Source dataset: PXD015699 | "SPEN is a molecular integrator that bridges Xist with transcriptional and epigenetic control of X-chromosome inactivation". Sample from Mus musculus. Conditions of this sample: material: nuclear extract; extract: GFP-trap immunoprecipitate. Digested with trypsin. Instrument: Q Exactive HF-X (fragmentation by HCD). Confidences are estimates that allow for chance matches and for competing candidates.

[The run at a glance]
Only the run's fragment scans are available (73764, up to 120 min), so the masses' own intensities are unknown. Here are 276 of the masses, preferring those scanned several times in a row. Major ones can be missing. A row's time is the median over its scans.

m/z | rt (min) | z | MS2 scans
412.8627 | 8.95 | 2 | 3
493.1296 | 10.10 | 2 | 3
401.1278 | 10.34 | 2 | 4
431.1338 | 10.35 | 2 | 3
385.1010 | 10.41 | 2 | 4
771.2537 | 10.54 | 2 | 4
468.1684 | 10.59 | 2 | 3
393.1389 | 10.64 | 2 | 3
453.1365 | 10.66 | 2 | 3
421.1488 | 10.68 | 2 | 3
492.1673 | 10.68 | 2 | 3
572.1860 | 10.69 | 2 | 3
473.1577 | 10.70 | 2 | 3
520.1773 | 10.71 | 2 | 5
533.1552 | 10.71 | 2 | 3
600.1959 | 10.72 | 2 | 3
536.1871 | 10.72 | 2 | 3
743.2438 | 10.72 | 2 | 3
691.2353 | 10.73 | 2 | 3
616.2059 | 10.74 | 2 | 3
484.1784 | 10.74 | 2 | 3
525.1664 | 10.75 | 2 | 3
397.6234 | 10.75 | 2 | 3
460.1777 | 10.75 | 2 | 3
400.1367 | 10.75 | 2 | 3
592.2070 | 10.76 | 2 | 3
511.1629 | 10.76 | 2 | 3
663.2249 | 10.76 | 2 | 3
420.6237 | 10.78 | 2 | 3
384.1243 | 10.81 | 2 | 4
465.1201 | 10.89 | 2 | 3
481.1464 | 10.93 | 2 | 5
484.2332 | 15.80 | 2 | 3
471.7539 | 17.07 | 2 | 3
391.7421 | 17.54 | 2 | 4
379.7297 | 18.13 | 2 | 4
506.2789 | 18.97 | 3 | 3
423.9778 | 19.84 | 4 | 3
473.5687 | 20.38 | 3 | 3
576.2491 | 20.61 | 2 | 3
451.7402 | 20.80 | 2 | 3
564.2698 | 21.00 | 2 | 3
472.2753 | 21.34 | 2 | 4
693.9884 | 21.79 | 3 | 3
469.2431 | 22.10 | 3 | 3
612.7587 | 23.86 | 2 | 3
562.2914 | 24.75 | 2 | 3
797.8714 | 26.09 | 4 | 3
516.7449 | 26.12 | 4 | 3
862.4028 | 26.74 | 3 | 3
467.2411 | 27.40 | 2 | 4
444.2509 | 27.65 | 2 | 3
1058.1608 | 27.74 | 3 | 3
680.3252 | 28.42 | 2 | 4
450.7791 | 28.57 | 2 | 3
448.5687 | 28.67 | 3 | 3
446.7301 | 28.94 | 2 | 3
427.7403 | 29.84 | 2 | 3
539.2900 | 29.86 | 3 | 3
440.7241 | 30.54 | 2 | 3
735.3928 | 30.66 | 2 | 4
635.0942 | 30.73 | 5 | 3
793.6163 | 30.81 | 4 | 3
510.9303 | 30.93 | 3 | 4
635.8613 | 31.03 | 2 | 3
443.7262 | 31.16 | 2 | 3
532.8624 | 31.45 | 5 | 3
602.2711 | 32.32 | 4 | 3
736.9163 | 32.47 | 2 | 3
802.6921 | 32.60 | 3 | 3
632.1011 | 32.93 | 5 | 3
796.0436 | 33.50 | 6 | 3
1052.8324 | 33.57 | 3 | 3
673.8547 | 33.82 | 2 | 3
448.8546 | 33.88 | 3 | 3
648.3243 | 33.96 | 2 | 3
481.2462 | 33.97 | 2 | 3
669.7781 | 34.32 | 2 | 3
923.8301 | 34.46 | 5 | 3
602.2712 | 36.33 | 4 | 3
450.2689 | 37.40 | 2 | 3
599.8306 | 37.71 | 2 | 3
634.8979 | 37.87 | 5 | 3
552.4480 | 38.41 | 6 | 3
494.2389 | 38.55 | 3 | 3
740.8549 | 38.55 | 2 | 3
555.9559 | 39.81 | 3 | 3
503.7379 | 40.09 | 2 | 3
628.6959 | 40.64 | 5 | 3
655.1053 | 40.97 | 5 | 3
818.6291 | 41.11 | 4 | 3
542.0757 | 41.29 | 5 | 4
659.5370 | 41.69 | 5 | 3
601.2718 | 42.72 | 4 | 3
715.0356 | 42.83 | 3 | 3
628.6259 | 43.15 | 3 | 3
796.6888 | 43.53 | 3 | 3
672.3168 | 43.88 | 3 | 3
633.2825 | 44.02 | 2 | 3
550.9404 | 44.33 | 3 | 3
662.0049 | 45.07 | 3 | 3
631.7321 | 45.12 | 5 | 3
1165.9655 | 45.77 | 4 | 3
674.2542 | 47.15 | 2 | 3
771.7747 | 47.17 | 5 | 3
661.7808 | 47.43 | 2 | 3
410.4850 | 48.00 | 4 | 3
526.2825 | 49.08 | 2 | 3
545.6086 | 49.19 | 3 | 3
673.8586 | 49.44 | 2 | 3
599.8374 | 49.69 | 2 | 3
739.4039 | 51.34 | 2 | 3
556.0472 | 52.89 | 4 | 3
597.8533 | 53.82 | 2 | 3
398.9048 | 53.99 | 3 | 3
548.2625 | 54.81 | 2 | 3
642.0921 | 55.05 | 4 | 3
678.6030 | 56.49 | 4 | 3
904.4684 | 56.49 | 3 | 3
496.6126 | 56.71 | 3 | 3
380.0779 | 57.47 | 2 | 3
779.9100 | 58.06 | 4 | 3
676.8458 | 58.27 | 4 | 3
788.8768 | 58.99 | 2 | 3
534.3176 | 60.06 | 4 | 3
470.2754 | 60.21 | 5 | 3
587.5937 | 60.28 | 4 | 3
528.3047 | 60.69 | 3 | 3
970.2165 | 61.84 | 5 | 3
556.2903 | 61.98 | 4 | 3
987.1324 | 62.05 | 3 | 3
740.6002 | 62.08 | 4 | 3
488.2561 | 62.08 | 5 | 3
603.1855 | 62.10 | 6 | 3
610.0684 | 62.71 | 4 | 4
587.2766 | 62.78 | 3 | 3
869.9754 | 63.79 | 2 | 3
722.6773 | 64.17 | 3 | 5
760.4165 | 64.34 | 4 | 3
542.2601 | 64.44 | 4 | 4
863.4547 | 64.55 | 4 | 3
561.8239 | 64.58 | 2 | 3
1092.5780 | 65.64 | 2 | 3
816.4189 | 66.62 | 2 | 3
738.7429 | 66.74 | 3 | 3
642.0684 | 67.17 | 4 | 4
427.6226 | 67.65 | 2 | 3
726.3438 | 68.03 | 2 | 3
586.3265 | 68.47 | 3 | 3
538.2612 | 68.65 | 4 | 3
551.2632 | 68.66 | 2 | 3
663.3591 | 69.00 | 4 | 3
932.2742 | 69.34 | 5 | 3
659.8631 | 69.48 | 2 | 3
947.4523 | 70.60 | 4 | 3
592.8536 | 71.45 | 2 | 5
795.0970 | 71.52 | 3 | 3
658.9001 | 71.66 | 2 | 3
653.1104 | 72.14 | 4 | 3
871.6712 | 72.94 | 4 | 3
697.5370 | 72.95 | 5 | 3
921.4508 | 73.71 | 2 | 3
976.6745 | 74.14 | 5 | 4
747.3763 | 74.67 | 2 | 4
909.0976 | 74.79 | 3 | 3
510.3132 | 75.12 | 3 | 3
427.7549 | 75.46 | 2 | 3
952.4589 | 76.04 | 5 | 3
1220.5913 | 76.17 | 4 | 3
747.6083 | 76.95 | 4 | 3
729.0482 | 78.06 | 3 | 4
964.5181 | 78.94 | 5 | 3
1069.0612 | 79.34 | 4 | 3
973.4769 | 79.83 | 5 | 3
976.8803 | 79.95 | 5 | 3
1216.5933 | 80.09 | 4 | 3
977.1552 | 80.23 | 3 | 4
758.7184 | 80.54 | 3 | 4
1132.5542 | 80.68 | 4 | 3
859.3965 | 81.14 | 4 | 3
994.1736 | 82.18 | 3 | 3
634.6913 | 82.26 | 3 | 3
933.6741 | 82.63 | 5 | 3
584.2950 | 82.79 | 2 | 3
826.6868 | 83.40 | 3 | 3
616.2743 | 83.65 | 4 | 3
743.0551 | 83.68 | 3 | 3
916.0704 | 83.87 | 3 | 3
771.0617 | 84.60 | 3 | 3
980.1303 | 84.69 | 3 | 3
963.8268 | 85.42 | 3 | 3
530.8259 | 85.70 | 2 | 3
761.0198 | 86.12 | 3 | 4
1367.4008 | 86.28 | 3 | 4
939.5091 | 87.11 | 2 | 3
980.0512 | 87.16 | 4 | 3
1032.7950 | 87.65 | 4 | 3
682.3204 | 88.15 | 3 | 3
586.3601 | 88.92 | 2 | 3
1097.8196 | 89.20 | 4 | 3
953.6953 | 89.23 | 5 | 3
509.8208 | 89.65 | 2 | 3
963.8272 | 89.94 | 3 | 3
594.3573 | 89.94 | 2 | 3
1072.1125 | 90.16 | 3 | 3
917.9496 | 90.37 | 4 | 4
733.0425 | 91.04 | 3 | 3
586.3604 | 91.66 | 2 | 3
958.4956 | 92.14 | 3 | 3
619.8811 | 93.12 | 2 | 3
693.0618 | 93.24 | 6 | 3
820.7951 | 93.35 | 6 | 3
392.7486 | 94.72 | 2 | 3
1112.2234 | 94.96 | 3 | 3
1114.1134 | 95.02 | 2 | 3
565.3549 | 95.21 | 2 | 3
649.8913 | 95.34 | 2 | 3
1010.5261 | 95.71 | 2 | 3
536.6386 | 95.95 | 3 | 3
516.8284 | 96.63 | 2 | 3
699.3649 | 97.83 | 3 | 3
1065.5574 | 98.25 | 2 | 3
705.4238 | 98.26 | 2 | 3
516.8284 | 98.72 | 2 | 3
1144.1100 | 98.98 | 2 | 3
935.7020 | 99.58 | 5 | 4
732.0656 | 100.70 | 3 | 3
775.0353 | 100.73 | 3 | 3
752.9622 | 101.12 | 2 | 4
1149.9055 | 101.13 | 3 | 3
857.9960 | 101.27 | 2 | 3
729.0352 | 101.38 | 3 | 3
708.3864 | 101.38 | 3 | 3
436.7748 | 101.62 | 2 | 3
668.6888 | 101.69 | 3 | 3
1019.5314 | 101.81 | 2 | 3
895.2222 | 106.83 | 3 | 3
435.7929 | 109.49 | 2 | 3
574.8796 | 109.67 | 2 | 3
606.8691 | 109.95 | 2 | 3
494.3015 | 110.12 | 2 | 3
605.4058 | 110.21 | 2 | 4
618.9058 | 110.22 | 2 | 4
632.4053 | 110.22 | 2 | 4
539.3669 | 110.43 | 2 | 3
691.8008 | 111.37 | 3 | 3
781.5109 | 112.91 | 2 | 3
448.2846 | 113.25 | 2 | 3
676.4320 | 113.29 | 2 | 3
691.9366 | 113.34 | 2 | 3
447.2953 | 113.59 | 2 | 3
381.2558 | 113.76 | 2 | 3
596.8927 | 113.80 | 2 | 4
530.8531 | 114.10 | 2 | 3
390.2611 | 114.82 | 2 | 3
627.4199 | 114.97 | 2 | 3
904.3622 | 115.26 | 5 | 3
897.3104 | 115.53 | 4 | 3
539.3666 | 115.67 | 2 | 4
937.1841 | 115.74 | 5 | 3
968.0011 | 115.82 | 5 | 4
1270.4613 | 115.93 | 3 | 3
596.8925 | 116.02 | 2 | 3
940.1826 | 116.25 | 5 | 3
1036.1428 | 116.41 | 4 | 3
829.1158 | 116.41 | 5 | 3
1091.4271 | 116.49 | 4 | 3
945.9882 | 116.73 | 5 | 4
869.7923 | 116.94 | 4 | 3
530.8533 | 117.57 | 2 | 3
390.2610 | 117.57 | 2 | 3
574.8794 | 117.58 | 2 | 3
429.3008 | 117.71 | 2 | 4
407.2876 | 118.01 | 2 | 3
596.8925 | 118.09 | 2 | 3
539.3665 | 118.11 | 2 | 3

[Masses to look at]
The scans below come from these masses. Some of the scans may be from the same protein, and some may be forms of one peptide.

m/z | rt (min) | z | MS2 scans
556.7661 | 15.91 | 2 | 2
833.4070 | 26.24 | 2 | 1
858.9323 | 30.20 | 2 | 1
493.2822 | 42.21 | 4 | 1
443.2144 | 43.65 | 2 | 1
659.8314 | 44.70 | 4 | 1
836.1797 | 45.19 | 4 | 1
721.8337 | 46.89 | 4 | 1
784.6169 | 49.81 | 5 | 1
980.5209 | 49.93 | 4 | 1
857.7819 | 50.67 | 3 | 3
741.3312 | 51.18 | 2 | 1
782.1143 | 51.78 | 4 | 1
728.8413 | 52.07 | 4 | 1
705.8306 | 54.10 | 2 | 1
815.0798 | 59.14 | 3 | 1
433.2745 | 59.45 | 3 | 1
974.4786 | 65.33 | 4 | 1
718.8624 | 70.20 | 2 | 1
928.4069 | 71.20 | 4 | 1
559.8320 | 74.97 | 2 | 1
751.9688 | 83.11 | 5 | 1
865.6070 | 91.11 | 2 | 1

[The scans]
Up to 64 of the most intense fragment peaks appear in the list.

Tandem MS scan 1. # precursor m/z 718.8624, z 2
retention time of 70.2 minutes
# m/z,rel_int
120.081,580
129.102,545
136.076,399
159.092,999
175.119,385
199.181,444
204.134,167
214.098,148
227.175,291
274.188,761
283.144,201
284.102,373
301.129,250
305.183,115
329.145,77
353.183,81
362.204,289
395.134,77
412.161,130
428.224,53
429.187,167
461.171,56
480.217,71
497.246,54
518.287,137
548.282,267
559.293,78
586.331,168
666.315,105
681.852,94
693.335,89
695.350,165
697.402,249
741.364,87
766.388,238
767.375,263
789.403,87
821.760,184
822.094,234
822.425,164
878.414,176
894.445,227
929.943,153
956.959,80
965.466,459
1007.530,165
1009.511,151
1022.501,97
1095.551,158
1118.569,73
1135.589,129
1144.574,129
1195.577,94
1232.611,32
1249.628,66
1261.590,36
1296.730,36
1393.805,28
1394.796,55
Match: WNQLQAFWGTGK with an M+1 precursor, 0.90
Explained peaks:
120.081	imm(F)
129.102	y1-H2O
159.092	imm(W)
204.134	y2
284.102	b2-NH3
301.129	b2
305.183	y3
362.204	y4
412.161	b3-NH3
429.187	b3
548.282	y5
559.293	y10-H2O²⁺
695.350	y6
741.364	b6
766.388	y7
894.445	y8
1007.530	y9
1118.569	y10-NH3
1135.589	y10
1232.611	y11-NH3
1249.628	y11

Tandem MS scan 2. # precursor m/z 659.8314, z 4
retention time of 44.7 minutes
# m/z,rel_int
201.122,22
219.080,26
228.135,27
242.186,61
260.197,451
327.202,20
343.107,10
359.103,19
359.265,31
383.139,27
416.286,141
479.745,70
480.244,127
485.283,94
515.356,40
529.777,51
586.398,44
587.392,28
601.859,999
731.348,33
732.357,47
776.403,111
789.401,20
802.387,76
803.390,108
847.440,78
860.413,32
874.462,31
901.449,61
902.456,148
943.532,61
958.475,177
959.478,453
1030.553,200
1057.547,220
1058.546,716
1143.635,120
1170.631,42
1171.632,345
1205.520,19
Match: not identified

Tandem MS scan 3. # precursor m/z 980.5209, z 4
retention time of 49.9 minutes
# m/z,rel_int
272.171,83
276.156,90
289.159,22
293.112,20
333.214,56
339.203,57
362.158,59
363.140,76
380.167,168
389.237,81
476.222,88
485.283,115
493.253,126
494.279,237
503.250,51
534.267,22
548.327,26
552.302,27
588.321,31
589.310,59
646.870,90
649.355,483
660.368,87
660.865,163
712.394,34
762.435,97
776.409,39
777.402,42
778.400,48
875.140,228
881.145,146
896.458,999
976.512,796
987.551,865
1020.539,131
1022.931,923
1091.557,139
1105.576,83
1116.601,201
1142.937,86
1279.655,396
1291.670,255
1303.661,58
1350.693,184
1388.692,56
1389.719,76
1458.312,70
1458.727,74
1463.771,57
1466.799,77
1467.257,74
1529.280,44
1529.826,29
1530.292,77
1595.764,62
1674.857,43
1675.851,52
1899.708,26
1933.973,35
Match: QNHILKQPALGHPGQRPDKEPNLAYEPQLPYIEK, 0.90
Explained peaks:
276.156	y2
293.112	int. YE
339.203	int. PQL
362.158	b3-H2O
363.140	b3-NH3
380.167	b3
389.237	y3
476.222	b4-NH3
485.283	y8-H2O²⁺
493.253	b4
494.279	y8²⁺
503.250	int. PYIE
552.302	y4
588.321	b5-H2O
589.310	b5-NH3
649.355	y5
660.368	b12-H2O²⁺
660.865	b12-NH3²⁺
762.435	y6
987.551	y8
1116.601	y9
1142.937	y30³⁺
1279.655	y10
1291.670	y22²⁺
1350.693	y11
1388.692	y24²⁺
1463.771	y12
1529.280	y27²⁺
1674.857	y14
1675.851	b30-NH3²⁺

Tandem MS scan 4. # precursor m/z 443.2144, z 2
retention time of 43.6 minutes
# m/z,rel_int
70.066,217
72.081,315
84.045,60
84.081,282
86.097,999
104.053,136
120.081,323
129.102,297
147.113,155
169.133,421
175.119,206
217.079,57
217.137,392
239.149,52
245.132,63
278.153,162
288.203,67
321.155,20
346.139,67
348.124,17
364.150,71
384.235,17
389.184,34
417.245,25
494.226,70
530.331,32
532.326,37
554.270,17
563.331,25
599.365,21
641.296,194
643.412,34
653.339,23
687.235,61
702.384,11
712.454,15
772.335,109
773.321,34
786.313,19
Match: IMFSEMK, 0.98
Explained peaks:
84.045	imm(E-H2O)
84.081	imm(K-NH3)
86.097	imm(L/I)
104.053	imm(M)
120.081	imm(F)
129.102	y1-H2O
147.113	y1
217.137	a2
245.132	b2
278.153	y2
321.155	y5²⁺
346.139	int. FSE-H2O
348.124	int. SEM
364.150	int. FSE
389.184	y3-H2O
494.226	y4
641.296	y5
772.335	y6

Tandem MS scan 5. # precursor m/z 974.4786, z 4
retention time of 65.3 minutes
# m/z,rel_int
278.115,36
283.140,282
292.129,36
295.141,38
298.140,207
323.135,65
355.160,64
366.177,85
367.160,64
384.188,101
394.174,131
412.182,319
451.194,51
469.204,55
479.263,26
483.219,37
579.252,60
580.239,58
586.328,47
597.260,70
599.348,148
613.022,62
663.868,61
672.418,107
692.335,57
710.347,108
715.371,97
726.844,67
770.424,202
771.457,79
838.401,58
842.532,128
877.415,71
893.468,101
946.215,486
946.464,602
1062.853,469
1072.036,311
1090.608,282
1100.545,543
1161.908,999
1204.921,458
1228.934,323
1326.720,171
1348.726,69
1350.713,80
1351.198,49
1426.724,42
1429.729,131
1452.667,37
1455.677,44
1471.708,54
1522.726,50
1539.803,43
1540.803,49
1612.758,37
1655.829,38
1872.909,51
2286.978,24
Match: GGPAEGQLQENDRVAMVNGVSMDNVEHAFAVQQLRK, 0.90
Explained peaks:
283.140	b4
298.140	int. PAE
355.160	int. GPAE
366.177	int. VEH
384.188	a5
394.174	b5-H2O
412.182	b5
451.194	b6-H2O
469.204	b6
483.219	int. PAEGQ
579.252	b7-H2O
580.239	b7-NH3
597.260	b7
599.348	y10²⁺
663.868	y11²⁺
672.418	y5
692.335	b8-H2O
710.347	b8
770.424	y13²⁺
838.401	b9
842.532	y7
893.468	y15²⁺
1072.036	y19²⁺
1161.908	y31³⁺
1204.921	y32³⁺
1326.720	y11
1522.726	b15
1872.909	y16

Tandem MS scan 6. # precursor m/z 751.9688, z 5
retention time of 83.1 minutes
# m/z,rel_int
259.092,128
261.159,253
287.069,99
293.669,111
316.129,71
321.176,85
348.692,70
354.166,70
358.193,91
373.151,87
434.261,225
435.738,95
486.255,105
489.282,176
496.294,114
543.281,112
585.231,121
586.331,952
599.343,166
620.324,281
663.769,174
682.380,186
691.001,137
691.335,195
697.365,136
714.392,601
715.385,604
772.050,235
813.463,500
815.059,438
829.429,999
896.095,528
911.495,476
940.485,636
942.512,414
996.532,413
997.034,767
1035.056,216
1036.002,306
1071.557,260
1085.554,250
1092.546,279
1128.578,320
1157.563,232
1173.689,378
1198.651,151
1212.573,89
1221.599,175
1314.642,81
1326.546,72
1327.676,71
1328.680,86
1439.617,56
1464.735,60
Match: KIEDLTELEGWEELEDNEKEQISQHIADLSSK, 0.90
Explained peaks:
321.176	y3
373.151	int. EGW
434.261	y4
435.738	y8²⁺
486.255	b4
543.281	y10²⁺
599.343	b5
620.324	y6
682.380	b6-H2O
691.001	y18³⁺
691.335	y18³⁺ isotope
829.429	b7
942.512	b8
1036.002	y18²⁺
1071.557	b9
1085.554	y10
1092.546	y19²⁺
1128.578	b10
1198.651	y11
1212.573	y21-H2O²⁺
1221.599	y21²⁺
1314.642	b11

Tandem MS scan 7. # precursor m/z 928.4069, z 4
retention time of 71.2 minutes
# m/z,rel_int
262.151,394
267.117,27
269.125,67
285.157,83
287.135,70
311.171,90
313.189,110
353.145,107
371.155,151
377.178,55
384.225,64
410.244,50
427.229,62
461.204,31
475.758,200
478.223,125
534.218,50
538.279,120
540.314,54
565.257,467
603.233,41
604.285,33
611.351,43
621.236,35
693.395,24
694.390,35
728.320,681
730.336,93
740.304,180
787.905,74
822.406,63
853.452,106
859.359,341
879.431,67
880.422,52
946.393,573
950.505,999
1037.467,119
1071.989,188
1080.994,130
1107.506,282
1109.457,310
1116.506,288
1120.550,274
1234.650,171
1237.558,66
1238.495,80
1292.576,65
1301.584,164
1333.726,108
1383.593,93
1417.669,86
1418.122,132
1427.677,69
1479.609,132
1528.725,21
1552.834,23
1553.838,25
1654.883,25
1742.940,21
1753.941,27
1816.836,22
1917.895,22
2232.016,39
Match: ADGATSDDLDLHDDRLSYLSAPGSEYSMYSTDSR, 0.90
Explained peaks:
262.151	y2
371.155	int. PGSE
377.178	y3
461.204	y4-NH3
478.223	y4
534.218	int. PGSEY
565.257	y5
728.320	y6
740.304	y13²⁺
859.359	y7
946.393	y8
1037.467	b19²⁺
1071.989	b20-H2O²⁺
1080.994	b20²⁺
1107.506	b21-H2O²⁺
1109.457	y9
1116.506	b21²⁺
1238.495	y10
1292.576	b25-H2O²⁺
1301.584	b25²⁺
1418.122	b27-NH3²⁺
1479.609	y13
2232.016	b21

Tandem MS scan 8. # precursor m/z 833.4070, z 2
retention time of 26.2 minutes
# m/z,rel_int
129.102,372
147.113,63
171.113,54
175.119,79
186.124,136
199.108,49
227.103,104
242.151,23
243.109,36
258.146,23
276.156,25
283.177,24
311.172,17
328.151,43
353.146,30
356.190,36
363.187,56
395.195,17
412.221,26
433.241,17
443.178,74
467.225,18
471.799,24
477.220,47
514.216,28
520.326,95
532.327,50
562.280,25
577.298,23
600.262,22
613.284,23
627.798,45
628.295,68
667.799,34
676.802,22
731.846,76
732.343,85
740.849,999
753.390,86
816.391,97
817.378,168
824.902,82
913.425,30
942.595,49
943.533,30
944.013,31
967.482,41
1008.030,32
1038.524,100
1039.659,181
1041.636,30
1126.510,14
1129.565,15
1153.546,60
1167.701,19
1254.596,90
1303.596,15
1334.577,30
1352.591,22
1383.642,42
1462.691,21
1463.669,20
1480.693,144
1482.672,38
Match: GKPETDAVDRSFSEK, 0.99
Explained peaks:
129.102	y1-H2O
147.113	y1
171.113	int. AV
186.124	b2
199.108	int. PE-CO
227.103	int. PE
258.146	y2-H2O
276.156	y2
283.177	b3
328.151	int. PET
363.187	y3
395.195	b4-NH3
412.221	b4
443.178	int. PETD
514.216	int. PETDA
613.284	int. PETDAV
627.798	y11²⁺
628.295	b6
731.846	y13-H2O²⁺
732.343	y13-NH3²⁺
740.849	y13²⁺
753.390	y6
824.902	precursor-NH3²⁺
913.425	b9
967.482	y8
1038.524	y9
1153.546	y10
1254.596	y11
1383.642	y12
1462.691	y13-H2O
1463.669	y13-NH3
1480.693	y13

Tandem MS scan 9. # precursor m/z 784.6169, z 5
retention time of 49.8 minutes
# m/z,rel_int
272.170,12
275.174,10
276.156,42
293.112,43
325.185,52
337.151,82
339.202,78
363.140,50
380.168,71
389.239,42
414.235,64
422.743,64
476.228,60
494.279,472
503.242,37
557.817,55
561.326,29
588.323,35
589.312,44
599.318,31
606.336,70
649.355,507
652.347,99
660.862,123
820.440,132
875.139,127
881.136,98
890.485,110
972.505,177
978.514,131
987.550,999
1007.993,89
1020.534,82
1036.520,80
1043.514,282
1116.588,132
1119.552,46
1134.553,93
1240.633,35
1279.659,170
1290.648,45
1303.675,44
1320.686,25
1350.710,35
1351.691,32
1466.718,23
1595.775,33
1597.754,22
Same neutral mass as scan 3, at another charge and at about the same time. The peaks in common include scan 3's b3, y2, y3, y5, y8, y8²⁺, y9 and y10.
Match: QNHILKQPALGHPGQRPDKEPNLAYEPQLPYIEK, 0.90
Explained peaks:
276.156	y2
293.112	int. YE
325.185	y5²⁺
339.202	int. PQL
363.140	b3-NH3
380.168	b3
389.239	y3
422.743	b7-H2O²⁺
476.228	b4-NH3
494.279	y8²⁺
588.323	b5-H2O
589.312	b5-NH3
599.318	int. PQLPY
606.336	b5
649.355	y5
660.862	b12-NH3²⁺
987.550	y8
1116.588	y9
1279.659	y10
1351.691	y23-NH3²⁺

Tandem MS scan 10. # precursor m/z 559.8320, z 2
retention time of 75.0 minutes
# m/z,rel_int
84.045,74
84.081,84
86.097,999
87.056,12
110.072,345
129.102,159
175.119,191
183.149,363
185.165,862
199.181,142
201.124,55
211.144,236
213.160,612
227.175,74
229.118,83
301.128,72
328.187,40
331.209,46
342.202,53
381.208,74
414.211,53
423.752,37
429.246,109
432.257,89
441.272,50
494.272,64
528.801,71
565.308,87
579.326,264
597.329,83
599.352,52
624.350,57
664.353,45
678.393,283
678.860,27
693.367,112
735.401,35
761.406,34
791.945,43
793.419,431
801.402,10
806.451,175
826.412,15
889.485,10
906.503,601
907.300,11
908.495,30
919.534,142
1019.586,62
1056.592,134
Match: VLLDVFTGVR, 0.99
Explained peaks:
86.097	imm(L/I)
175.119	y1
185.165	a2
199.181	int. LL-CO
201.124	int. LD-CO
213.160	b2
227.175	int. LL
229.118	int. LD
328.187	int. LDV
331.209	y3
342.202	int. LLD
432.257	y4
441.272	b4
579.326	y5
678.393	y6
793.419	y7
889.485	y8-NH3
906.503	y8
1019.586	y9

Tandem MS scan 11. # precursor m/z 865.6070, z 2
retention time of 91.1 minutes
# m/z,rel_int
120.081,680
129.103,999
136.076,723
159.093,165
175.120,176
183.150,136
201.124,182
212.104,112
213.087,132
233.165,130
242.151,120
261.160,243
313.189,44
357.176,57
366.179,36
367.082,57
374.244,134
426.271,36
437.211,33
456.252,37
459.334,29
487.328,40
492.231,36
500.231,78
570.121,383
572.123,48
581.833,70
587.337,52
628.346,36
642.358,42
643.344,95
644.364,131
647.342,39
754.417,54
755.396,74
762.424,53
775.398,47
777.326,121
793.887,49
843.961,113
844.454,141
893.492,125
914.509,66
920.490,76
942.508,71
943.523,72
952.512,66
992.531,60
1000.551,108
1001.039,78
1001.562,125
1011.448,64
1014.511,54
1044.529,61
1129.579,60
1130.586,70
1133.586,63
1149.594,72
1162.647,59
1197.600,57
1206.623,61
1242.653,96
Match: no reliable match

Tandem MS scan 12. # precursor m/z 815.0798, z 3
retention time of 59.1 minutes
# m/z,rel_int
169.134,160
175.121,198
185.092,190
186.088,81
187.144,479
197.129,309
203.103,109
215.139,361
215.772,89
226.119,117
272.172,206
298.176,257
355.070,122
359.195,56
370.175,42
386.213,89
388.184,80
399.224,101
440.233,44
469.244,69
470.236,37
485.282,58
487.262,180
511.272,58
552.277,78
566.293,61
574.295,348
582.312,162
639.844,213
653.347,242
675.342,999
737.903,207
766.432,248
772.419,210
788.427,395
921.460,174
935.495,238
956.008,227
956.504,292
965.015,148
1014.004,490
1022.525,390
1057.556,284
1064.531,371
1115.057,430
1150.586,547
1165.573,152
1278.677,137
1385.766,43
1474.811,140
Match: LTTTGQVTS(ph)PVKGASFITSTNPR, 0.98
Explained peaks:
175.121	y1
185.092	int. TT-H2O
186.088	int. GQ
187.144	a2
197.129	b2-H2O
203.103	int. TT
215.139	b2
272.172	y2
298.176	b3-H2O
386.213	y3
388.184	int. TTGQ
399.224	b4-H2O
470.236	y4-NH3
487.262	y4
574.295	y5
639.844	y12²⁺
675.342	y6
737.903	y14²⁺
772.419	y15-H3PO4²⁺
788.427	y7
921.460	y17²⁺
935.495	y8
965.015	y19-H3PO4²⁺
1014.004	y19²⁺
1022.525	y9
1064.531	y20²⁺
1115.057	y21²⁺
1150.586	y11
1278.677	y12
1474.811	y14

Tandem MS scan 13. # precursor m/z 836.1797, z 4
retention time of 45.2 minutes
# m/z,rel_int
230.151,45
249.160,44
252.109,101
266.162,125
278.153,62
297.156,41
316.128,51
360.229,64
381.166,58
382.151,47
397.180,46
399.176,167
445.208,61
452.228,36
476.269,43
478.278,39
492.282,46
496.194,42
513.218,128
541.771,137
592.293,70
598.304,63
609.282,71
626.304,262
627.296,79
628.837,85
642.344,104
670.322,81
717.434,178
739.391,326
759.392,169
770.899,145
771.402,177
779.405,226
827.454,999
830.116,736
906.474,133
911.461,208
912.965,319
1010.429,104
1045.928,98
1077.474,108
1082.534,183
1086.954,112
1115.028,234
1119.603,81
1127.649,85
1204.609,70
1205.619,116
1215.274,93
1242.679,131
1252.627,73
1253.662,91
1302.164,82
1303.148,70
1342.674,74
Match: FNHNLLPSETVHKPELSSKTPTS(ph)PKTLMK, 0.85
Explained peaks:
278.153	y2
381.166	b3-H2O
382.151	b3-NH3
399.176	b3
478.278	int. HNLL
492.282	y4
496.194	b4-NH3
513.218	b4
541.771	y9²⁺
592.293	y10²⁺
609.282	b5-NH3
626.304	b5
642.344	int. PELSSK
717.434	y6
739.391	b6
759.392	b13²⁺
770.899	y27⁴⁺
912.965	y16²⁺
1082.534	y9
1252.627	b11
1302.164	y23²⁺

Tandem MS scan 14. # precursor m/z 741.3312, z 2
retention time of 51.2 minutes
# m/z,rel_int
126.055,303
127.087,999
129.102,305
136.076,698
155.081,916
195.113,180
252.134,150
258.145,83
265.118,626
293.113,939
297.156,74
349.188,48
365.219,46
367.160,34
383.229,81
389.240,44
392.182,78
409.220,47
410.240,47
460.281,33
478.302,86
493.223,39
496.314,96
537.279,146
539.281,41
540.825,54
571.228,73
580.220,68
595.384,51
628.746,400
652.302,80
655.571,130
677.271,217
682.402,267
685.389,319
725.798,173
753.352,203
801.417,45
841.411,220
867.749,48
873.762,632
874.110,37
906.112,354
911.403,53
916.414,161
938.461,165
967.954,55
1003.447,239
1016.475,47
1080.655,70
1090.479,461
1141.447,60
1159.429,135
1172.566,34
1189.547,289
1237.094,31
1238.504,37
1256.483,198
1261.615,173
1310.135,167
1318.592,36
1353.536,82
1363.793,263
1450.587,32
Match: YEVSSYTDQFSR, 0.99
Explained peaks:
136.076	imm(Y)
265.118	a2
293.113	b2
392.182	b3
409.220	y3
493.223	y8-H2O²⁺
537.279	y4
652.302	y5
753.352	y6
916.414	y7
1003.447	y8
1090.479	y9
1189.547	y10
1318.592	y11

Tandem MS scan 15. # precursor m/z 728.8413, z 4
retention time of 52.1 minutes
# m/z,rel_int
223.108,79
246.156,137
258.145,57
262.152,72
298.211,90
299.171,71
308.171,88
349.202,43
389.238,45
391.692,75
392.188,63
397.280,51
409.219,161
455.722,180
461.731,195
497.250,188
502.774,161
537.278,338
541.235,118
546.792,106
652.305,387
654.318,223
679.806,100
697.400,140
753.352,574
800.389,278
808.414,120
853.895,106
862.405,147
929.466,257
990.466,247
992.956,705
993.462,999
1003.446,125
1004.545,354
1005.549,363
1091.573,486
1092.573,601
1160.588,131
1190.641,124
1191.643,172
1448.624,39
Relative to scan 14, the neutral mass is about 1430.69 Da heavier. The peaks in common include that scan's y3, y4, y5, y6 and y8.
Match: QASRDLEQPSYRYEVSSYTDQFSR, 0.90
Explained peaks:
262.152	y2
391.692	b7-H2O²⁺
409.219	y3
455.722	b8-H2O²⁺
537.278	y4
541.235	b5-NH3
652.305	y5
654.318	b6-NH3
753.352	y6
800.389	b7
853.895	b14-NH3²⁺
862.405	b14²⁺
990.466	b17-NH3²⁺
992.956	y16²⁺
993.462	y16²⁺ isotope
1003.446	y8
Probable co-eluting peptide: LGHVVMGNNAVSPYQQVIEK, 3+, precursor 728.38. Ions: b3 308.171, y3 389.238, b8 808.414, y8 1004.545, y9 1091.573, y10 1190.641

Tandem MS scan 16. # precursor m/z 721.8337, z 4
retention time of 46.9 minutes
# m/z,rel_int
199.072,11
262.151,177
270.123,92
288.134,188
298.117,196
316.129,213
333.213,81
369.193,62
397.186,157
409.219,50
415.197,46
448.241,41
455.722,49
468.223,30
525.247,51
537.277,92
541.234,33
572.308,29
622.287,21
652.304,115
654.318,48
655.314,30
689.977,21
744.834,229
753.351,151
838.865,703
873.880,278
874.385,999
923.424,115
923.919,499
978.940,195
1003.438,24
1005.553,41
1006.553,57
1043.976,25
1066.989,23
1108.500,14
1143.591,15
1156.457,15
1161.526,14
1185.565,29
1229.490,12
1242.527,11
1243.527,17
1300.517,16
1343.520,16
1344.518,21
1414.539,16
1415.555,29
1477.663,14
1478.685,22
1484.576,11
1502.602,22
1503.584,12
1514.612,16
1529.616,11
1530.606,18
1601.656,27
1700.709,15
Match: QASRDLEQPSYRYEASSYTDQFSR, 0.90
Explained peaks:
262.151	y2
409.219	y3
455.722	b8-H2O²⁺
537.277	y4
541.234	b5-NH3
652.304	y5
654.318	b6-NH3
753.351	y6
978.940	y16²⁺
1003.438	y8
1108.500	b19-NH3²⁺
1161.526	y10

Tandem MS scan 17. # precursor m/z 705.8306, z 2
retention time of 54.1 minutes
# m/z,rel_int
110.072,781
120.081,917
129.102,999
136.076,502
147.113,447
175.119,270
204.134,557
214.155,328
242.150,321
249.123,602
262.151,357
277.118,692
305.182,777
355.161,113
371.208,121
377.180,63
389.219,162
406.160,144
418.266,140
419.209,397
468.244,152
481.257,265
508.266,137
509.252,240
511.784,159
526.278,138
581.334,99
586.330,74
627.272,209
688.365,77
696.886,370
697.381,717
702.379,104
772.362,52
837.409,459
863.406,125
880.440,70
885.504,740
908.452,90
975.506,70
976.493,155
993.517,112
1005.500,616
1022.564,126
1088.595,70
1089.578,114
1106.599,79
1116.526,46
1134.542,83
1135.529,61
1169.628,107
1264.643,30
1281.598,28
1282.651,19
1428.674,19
Match: FEEPAPLSYDSR, 0.99
Explained peaks:
120.081	imm(F)
136.076	imm(Y)
175.119	y1
249.123	a2
262.151	y2
277.118	b2
377.180	y3
406.160	b3
419.209	y7²⁺
627.272	y5
837.409	y7
908.452	y8
1005.500	y9
1116.526	y10-H2O
1134.542	y10
Probable co-eluting peptide: QLFHPEQLITGK, 2+, precursor 705.89. Ions: y1 147.113, y2 204.134, b2 242.150, y3 305.182, b3 389.219, y4 418.266, b4 526.278, y8 885.504, b8 993.517, y9 1022.564, b9 1106.599, y10 1169.628

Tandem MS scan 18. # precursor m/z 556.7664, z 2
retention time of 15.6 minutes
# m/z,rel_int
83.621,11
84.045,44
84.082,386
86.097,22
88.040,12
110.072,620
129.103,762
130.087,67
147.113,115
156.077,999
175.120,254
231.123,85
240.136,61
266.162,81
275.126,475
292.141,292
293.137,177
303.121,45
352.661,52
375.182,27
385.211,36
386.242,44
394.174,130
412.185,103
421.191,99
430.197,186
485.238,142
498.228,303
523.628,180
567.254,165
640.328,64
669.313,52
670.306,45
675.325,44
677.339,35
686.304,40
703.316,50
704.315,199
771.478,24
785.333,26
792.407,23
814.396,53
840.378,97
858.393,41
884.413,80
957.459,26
Match: no peptide assigned

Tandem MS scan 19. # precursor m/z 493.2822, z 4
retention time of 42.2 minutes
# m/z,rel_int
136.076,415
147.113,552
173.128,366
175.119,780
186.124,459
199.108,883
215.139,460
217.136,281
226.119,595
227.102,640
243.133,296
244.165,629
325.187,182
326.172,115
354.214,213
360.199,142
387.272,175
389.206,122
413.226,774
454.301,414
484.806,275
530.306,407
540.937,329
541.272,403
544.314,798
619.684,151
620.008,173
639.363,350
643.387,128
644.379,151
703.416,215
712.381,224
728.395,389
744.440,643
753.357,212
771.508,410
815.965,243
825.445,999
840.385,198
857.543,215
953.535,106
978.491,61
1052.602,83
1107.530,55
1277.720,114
Match: LPEPQKPQVKPPEDIVR, 0.99
Explained peaks:
175.119	y1
325.187	int. PQV
354.214	int. PQK
387.272	y3
413.226	y7²⁺
544.314	y14³⁺
619.684	y16³⁺
639.363	y11²⁺
703.416	y12²⁺
728.395	y6
815.965	y14²⁺
825.445	y7
953.535	y8
1052.602	y9
1277.720	y11

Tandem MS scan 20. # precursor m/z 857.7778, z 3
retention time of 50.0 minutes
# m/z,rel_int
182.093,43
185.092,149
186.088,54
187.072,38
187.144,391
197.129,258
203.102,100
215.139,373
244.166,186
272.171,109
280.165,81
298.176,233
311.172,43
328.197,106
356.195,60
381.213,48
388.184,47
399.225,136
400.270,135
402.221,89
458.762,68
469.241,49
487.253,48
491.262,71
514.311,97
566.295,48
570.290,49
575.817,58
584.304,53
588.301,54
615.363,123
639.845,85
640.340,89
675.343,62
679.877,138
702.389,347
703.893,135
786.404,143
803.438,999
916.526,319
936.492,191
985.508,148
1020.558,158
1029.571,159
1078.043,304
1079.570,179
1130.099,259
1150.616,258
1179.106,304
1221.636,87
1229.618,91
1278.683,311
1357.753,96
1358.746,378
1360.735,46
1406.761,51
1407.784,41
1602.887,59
Against scan 12, the neutral mass is about 128.09 Da heavier. Recurring here: scan 12's b2. Shifted by that mass: scan 12's y2 to 400.270 (y3 here), y3 to 514.311 (y4 here), y4 to 615.363 (y5 here), y5 to 702.389 (y6 here), y6 to 803.438 (y7 here).
Match: LTTTGQVTS(ph)PVKGASFITSTNPRK, 0.90 / LTTTGQVT(ph)SPVKGASFITSTNPRK, 0.05
Explained peaks for the first candidate:
185.092	int. TT-H2O
186.088	int. GQ
187.144	a2
197.129	b2-H2O
203.102	int. TT
215.139	b2
298.176	b3-H2O
388.184	int. TTGQ
399.225	b4-H2O
400.270	y3
402.221	y7²⁺
458.762	y8²⁺
514.311	y4
575.817	y10²⁺
584.304	b6-H2O
615.363	y5
639.845	y12²⁺
702.389	y6
703.893	y13²⁺
786.404	y7-NH3
803.438	y7
916.526	y8
985.508	y18²⁺
1078.043	y20²⁺
1079.570	y21-H3PO4²⁺
1130.099	y22-H3PO4²⁺
1150.616	y10
1179.106	y22²⁺
1221.636	y11
1229.618	y23²⁺
1278.683	y12
1406.761	y13
1602.887	y15

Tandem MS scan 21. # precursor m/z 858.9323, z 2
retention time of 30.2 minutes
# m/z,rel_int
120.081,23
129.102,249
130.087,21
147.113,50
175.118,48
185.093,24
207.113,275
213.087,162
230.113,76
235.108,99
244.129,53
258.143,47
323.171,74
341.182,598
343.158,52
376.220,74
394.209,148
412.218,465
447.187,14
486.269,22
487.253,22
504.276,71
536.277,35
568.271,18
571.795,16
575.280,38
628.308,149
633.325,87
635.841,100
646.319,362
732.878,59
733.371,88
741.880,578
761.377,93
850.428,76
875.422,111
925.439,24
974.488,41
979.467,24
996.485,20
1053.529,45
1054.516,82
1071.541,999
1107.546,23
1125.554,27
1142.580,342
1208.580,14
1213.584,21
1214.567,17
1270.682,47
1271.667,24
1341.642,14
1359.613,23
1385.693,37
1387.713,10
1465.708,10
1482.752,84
Match: SFPDKAPVNGAEQTQK, 0.99
Explained peaks:
120.081	imm(F)
129.102	y1-H2O
130.087	y1-NH3
147.113	y1
185.093	int. PD-CO
207.113	a2
213.087	int. PD
230.113	int. QT
235.108	b2
244.129	int. DK
258.143	y2-NH3
341.182	int. PDK
376.220	y3
412.218	int. PDKA
447.187	b4
486.269	y4-H2O
487.253	y4-NH3
504.276	y4
536.277	y10²⁺
568.271	int. PVNGAE
571.795	y11²⁺
575.280	b5
628.308	b6-H2O
633.325	y5
635.841	y12²⁺
646.319	b6
732.878	y14-H2O²⁺
733.371	y14-NH3²⁺
741.880	y14²⁺
761.377	y7
875.422	y8
974.488	y9
996.485	b10-NH3
1053.529	y10-H2O
1054.516	y10-NH3
1071.541	y10
1125.554	y11-NH3
1142.580	y11
1213.584	b12
1270.682	y12
1341.642	b13
1385.693	y13
1482.752	y14

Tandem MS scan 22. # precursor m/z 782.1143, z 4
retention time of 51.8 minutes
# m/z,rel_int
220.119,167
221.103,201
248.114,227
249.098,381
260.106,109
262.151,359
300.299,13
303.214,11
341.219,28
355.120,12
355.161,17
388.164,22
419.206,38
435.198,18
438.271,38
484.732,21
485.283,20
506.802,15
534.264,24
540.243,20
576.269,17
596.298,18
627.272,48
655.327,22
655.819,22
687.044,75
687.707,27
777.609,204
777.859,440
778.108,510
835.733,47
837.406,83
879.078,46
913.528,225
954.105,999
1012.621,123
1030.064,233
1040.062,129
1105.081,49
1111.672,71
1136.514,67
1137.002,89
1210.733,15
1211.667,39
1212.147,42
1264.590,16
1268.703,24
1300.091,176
Compared with scan 17, this peptide measures about 1714.78 Da heavier. The peaks in common include scan 17's y2, y5, y7 and y7²⁺.
Match: QHPEEASERGYFQRFEEPAPLSYDSR, 0.60
Explained peaks:
248.114	b2-H2O
249.098	b2-NH3
262.151	y2
419.206	y7²⁺
540.243	y4
576.269	int. PLSYD
627.272	y5
777.609	precursor-H2O⁴⁺
777.859	precursor-NH3⁴⁺
778.108	precursor-NH3⁴⁺ isotope
835.733	y21³⁺
837.406	y7
954.105	y24³⁺
1136.514	b19-NH3²⁺
Probable co-eluting peptide: MQQENMKPQEQLTLEPYERDHAVVVGVYRPPPK, 5+, precursor 782.20. Ions: b2 260.106, y3 341.219, b3 388.164, y4 438.271, y8 913.528, y11 1210.733

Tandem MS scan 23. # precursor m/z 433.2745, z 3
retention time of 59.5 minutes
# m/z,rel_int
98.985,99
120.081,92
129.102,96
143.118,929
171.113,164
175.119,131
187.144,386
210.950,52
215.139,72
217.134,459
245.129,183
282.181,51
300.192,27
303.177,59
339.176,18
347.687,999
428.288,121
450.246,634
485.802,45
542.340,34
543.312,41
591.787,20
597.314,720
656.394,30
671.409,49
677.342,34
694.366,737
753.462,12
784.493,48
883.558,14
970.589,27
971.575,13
Match: TLLSVLKDPIAK, 0.90
Explained peaks:
129.102	y1-H2O
187.144	a2
215.139	b2
428.288	y4
485.802	y9²⁺
542.340	y10²⁺
543.312	y5
671.409	y6
784.493	y7
883.558	y8
970.589	y9

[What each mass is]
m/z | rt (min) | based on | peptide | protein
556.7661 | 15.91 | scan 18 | unassigned | -
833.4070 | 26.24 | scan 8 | GKPETDAVDRSFSEK | Tjp1
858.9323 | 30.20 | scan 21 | SFPDKAPVNGAEQTQK | Tjp1
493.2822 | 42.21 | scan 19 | LPEPQKPQVKPPEDIVR | Tjp1
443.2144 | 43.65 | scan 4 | IMFSEMK | Lig3 (or a close relative)
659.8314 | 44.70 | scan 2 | unassigned | -
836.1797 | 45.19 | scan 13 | FNHNLLPSETVHKPELSSKTPTS(ph)PKTLMK | Tjp1
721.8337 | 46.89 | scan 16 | QASRDLEQPSYRYEASSYTDQFSR | a variant or close relative of Tjp1
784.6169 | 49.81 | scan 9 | QNHILKQPALGHPGQRPDKEPNLAYEPQLPYIEK | Tjp1
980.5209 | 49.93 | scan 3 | QNHILKQPALGHPGQRPDKEPNLAYEPQLPYIEK | Tjp1
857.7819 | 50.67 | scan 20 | LTTTGQVTS(ph)PVKGASFITSTNPRK (site uncertain) | Lig3
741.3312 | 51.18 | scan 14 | YEVSSYTDQFSR | Tjp1
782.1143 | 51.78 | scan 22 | QHPEEASERGYFQRFEEPAPLSYDSR (uncertain) | Tjp1, if the peptide is right
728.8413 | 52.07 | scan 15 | QASRDLEQPSYRYEVSSYTDQFSR | Tjp1
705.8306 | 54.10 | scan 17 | FEEPAPLSYDSR | Tjp1
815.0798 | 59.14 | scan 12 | LTTTGQVTS(ph)PVKGASFITSTNPR | Lig3
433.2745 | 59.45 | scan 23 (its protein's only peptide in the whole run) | TLLSVLKDPIAK | Dppa3 (rests on one peptide)
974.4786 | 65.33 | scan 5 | GGPAEGQLQENDRVAMVNGVSMDNVEHAFAVQQLRK | Tjp1
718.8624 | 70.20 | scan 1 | WNQLQAFWGTGK with an M+1 precursor | Nup54
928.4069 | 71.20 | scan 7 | ADGATSDDLDLHDDRLSYLSAPGSEYSMYSTDSR | Tjp1
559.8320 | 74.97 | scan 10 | VLLDVFTGVR | Lig3
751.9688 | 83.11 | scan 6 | KIEDLTELEGWEELEDNEKEQISQHIADLSSK | Lig3
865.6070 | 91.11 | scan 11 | unassigned | -

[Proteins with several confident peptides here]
- Scans 3, 5, 7, 8, 9, 13, 14, 15, 16, 17, 19 and 21: 11 peptides of Tight junction protein 1 (Tjp1, P39447) or of its close relatives. Scan 22 may belong here too.
- Scans 4, 6, 10, 12 and 20: 5 peptides of DNA ligase 3 (Lig3, P97386). These scans cover residues 157-188, 203-226, 633-639 and 939-948 of its 1015 residues. 1 of the peptides could also come from a close relative.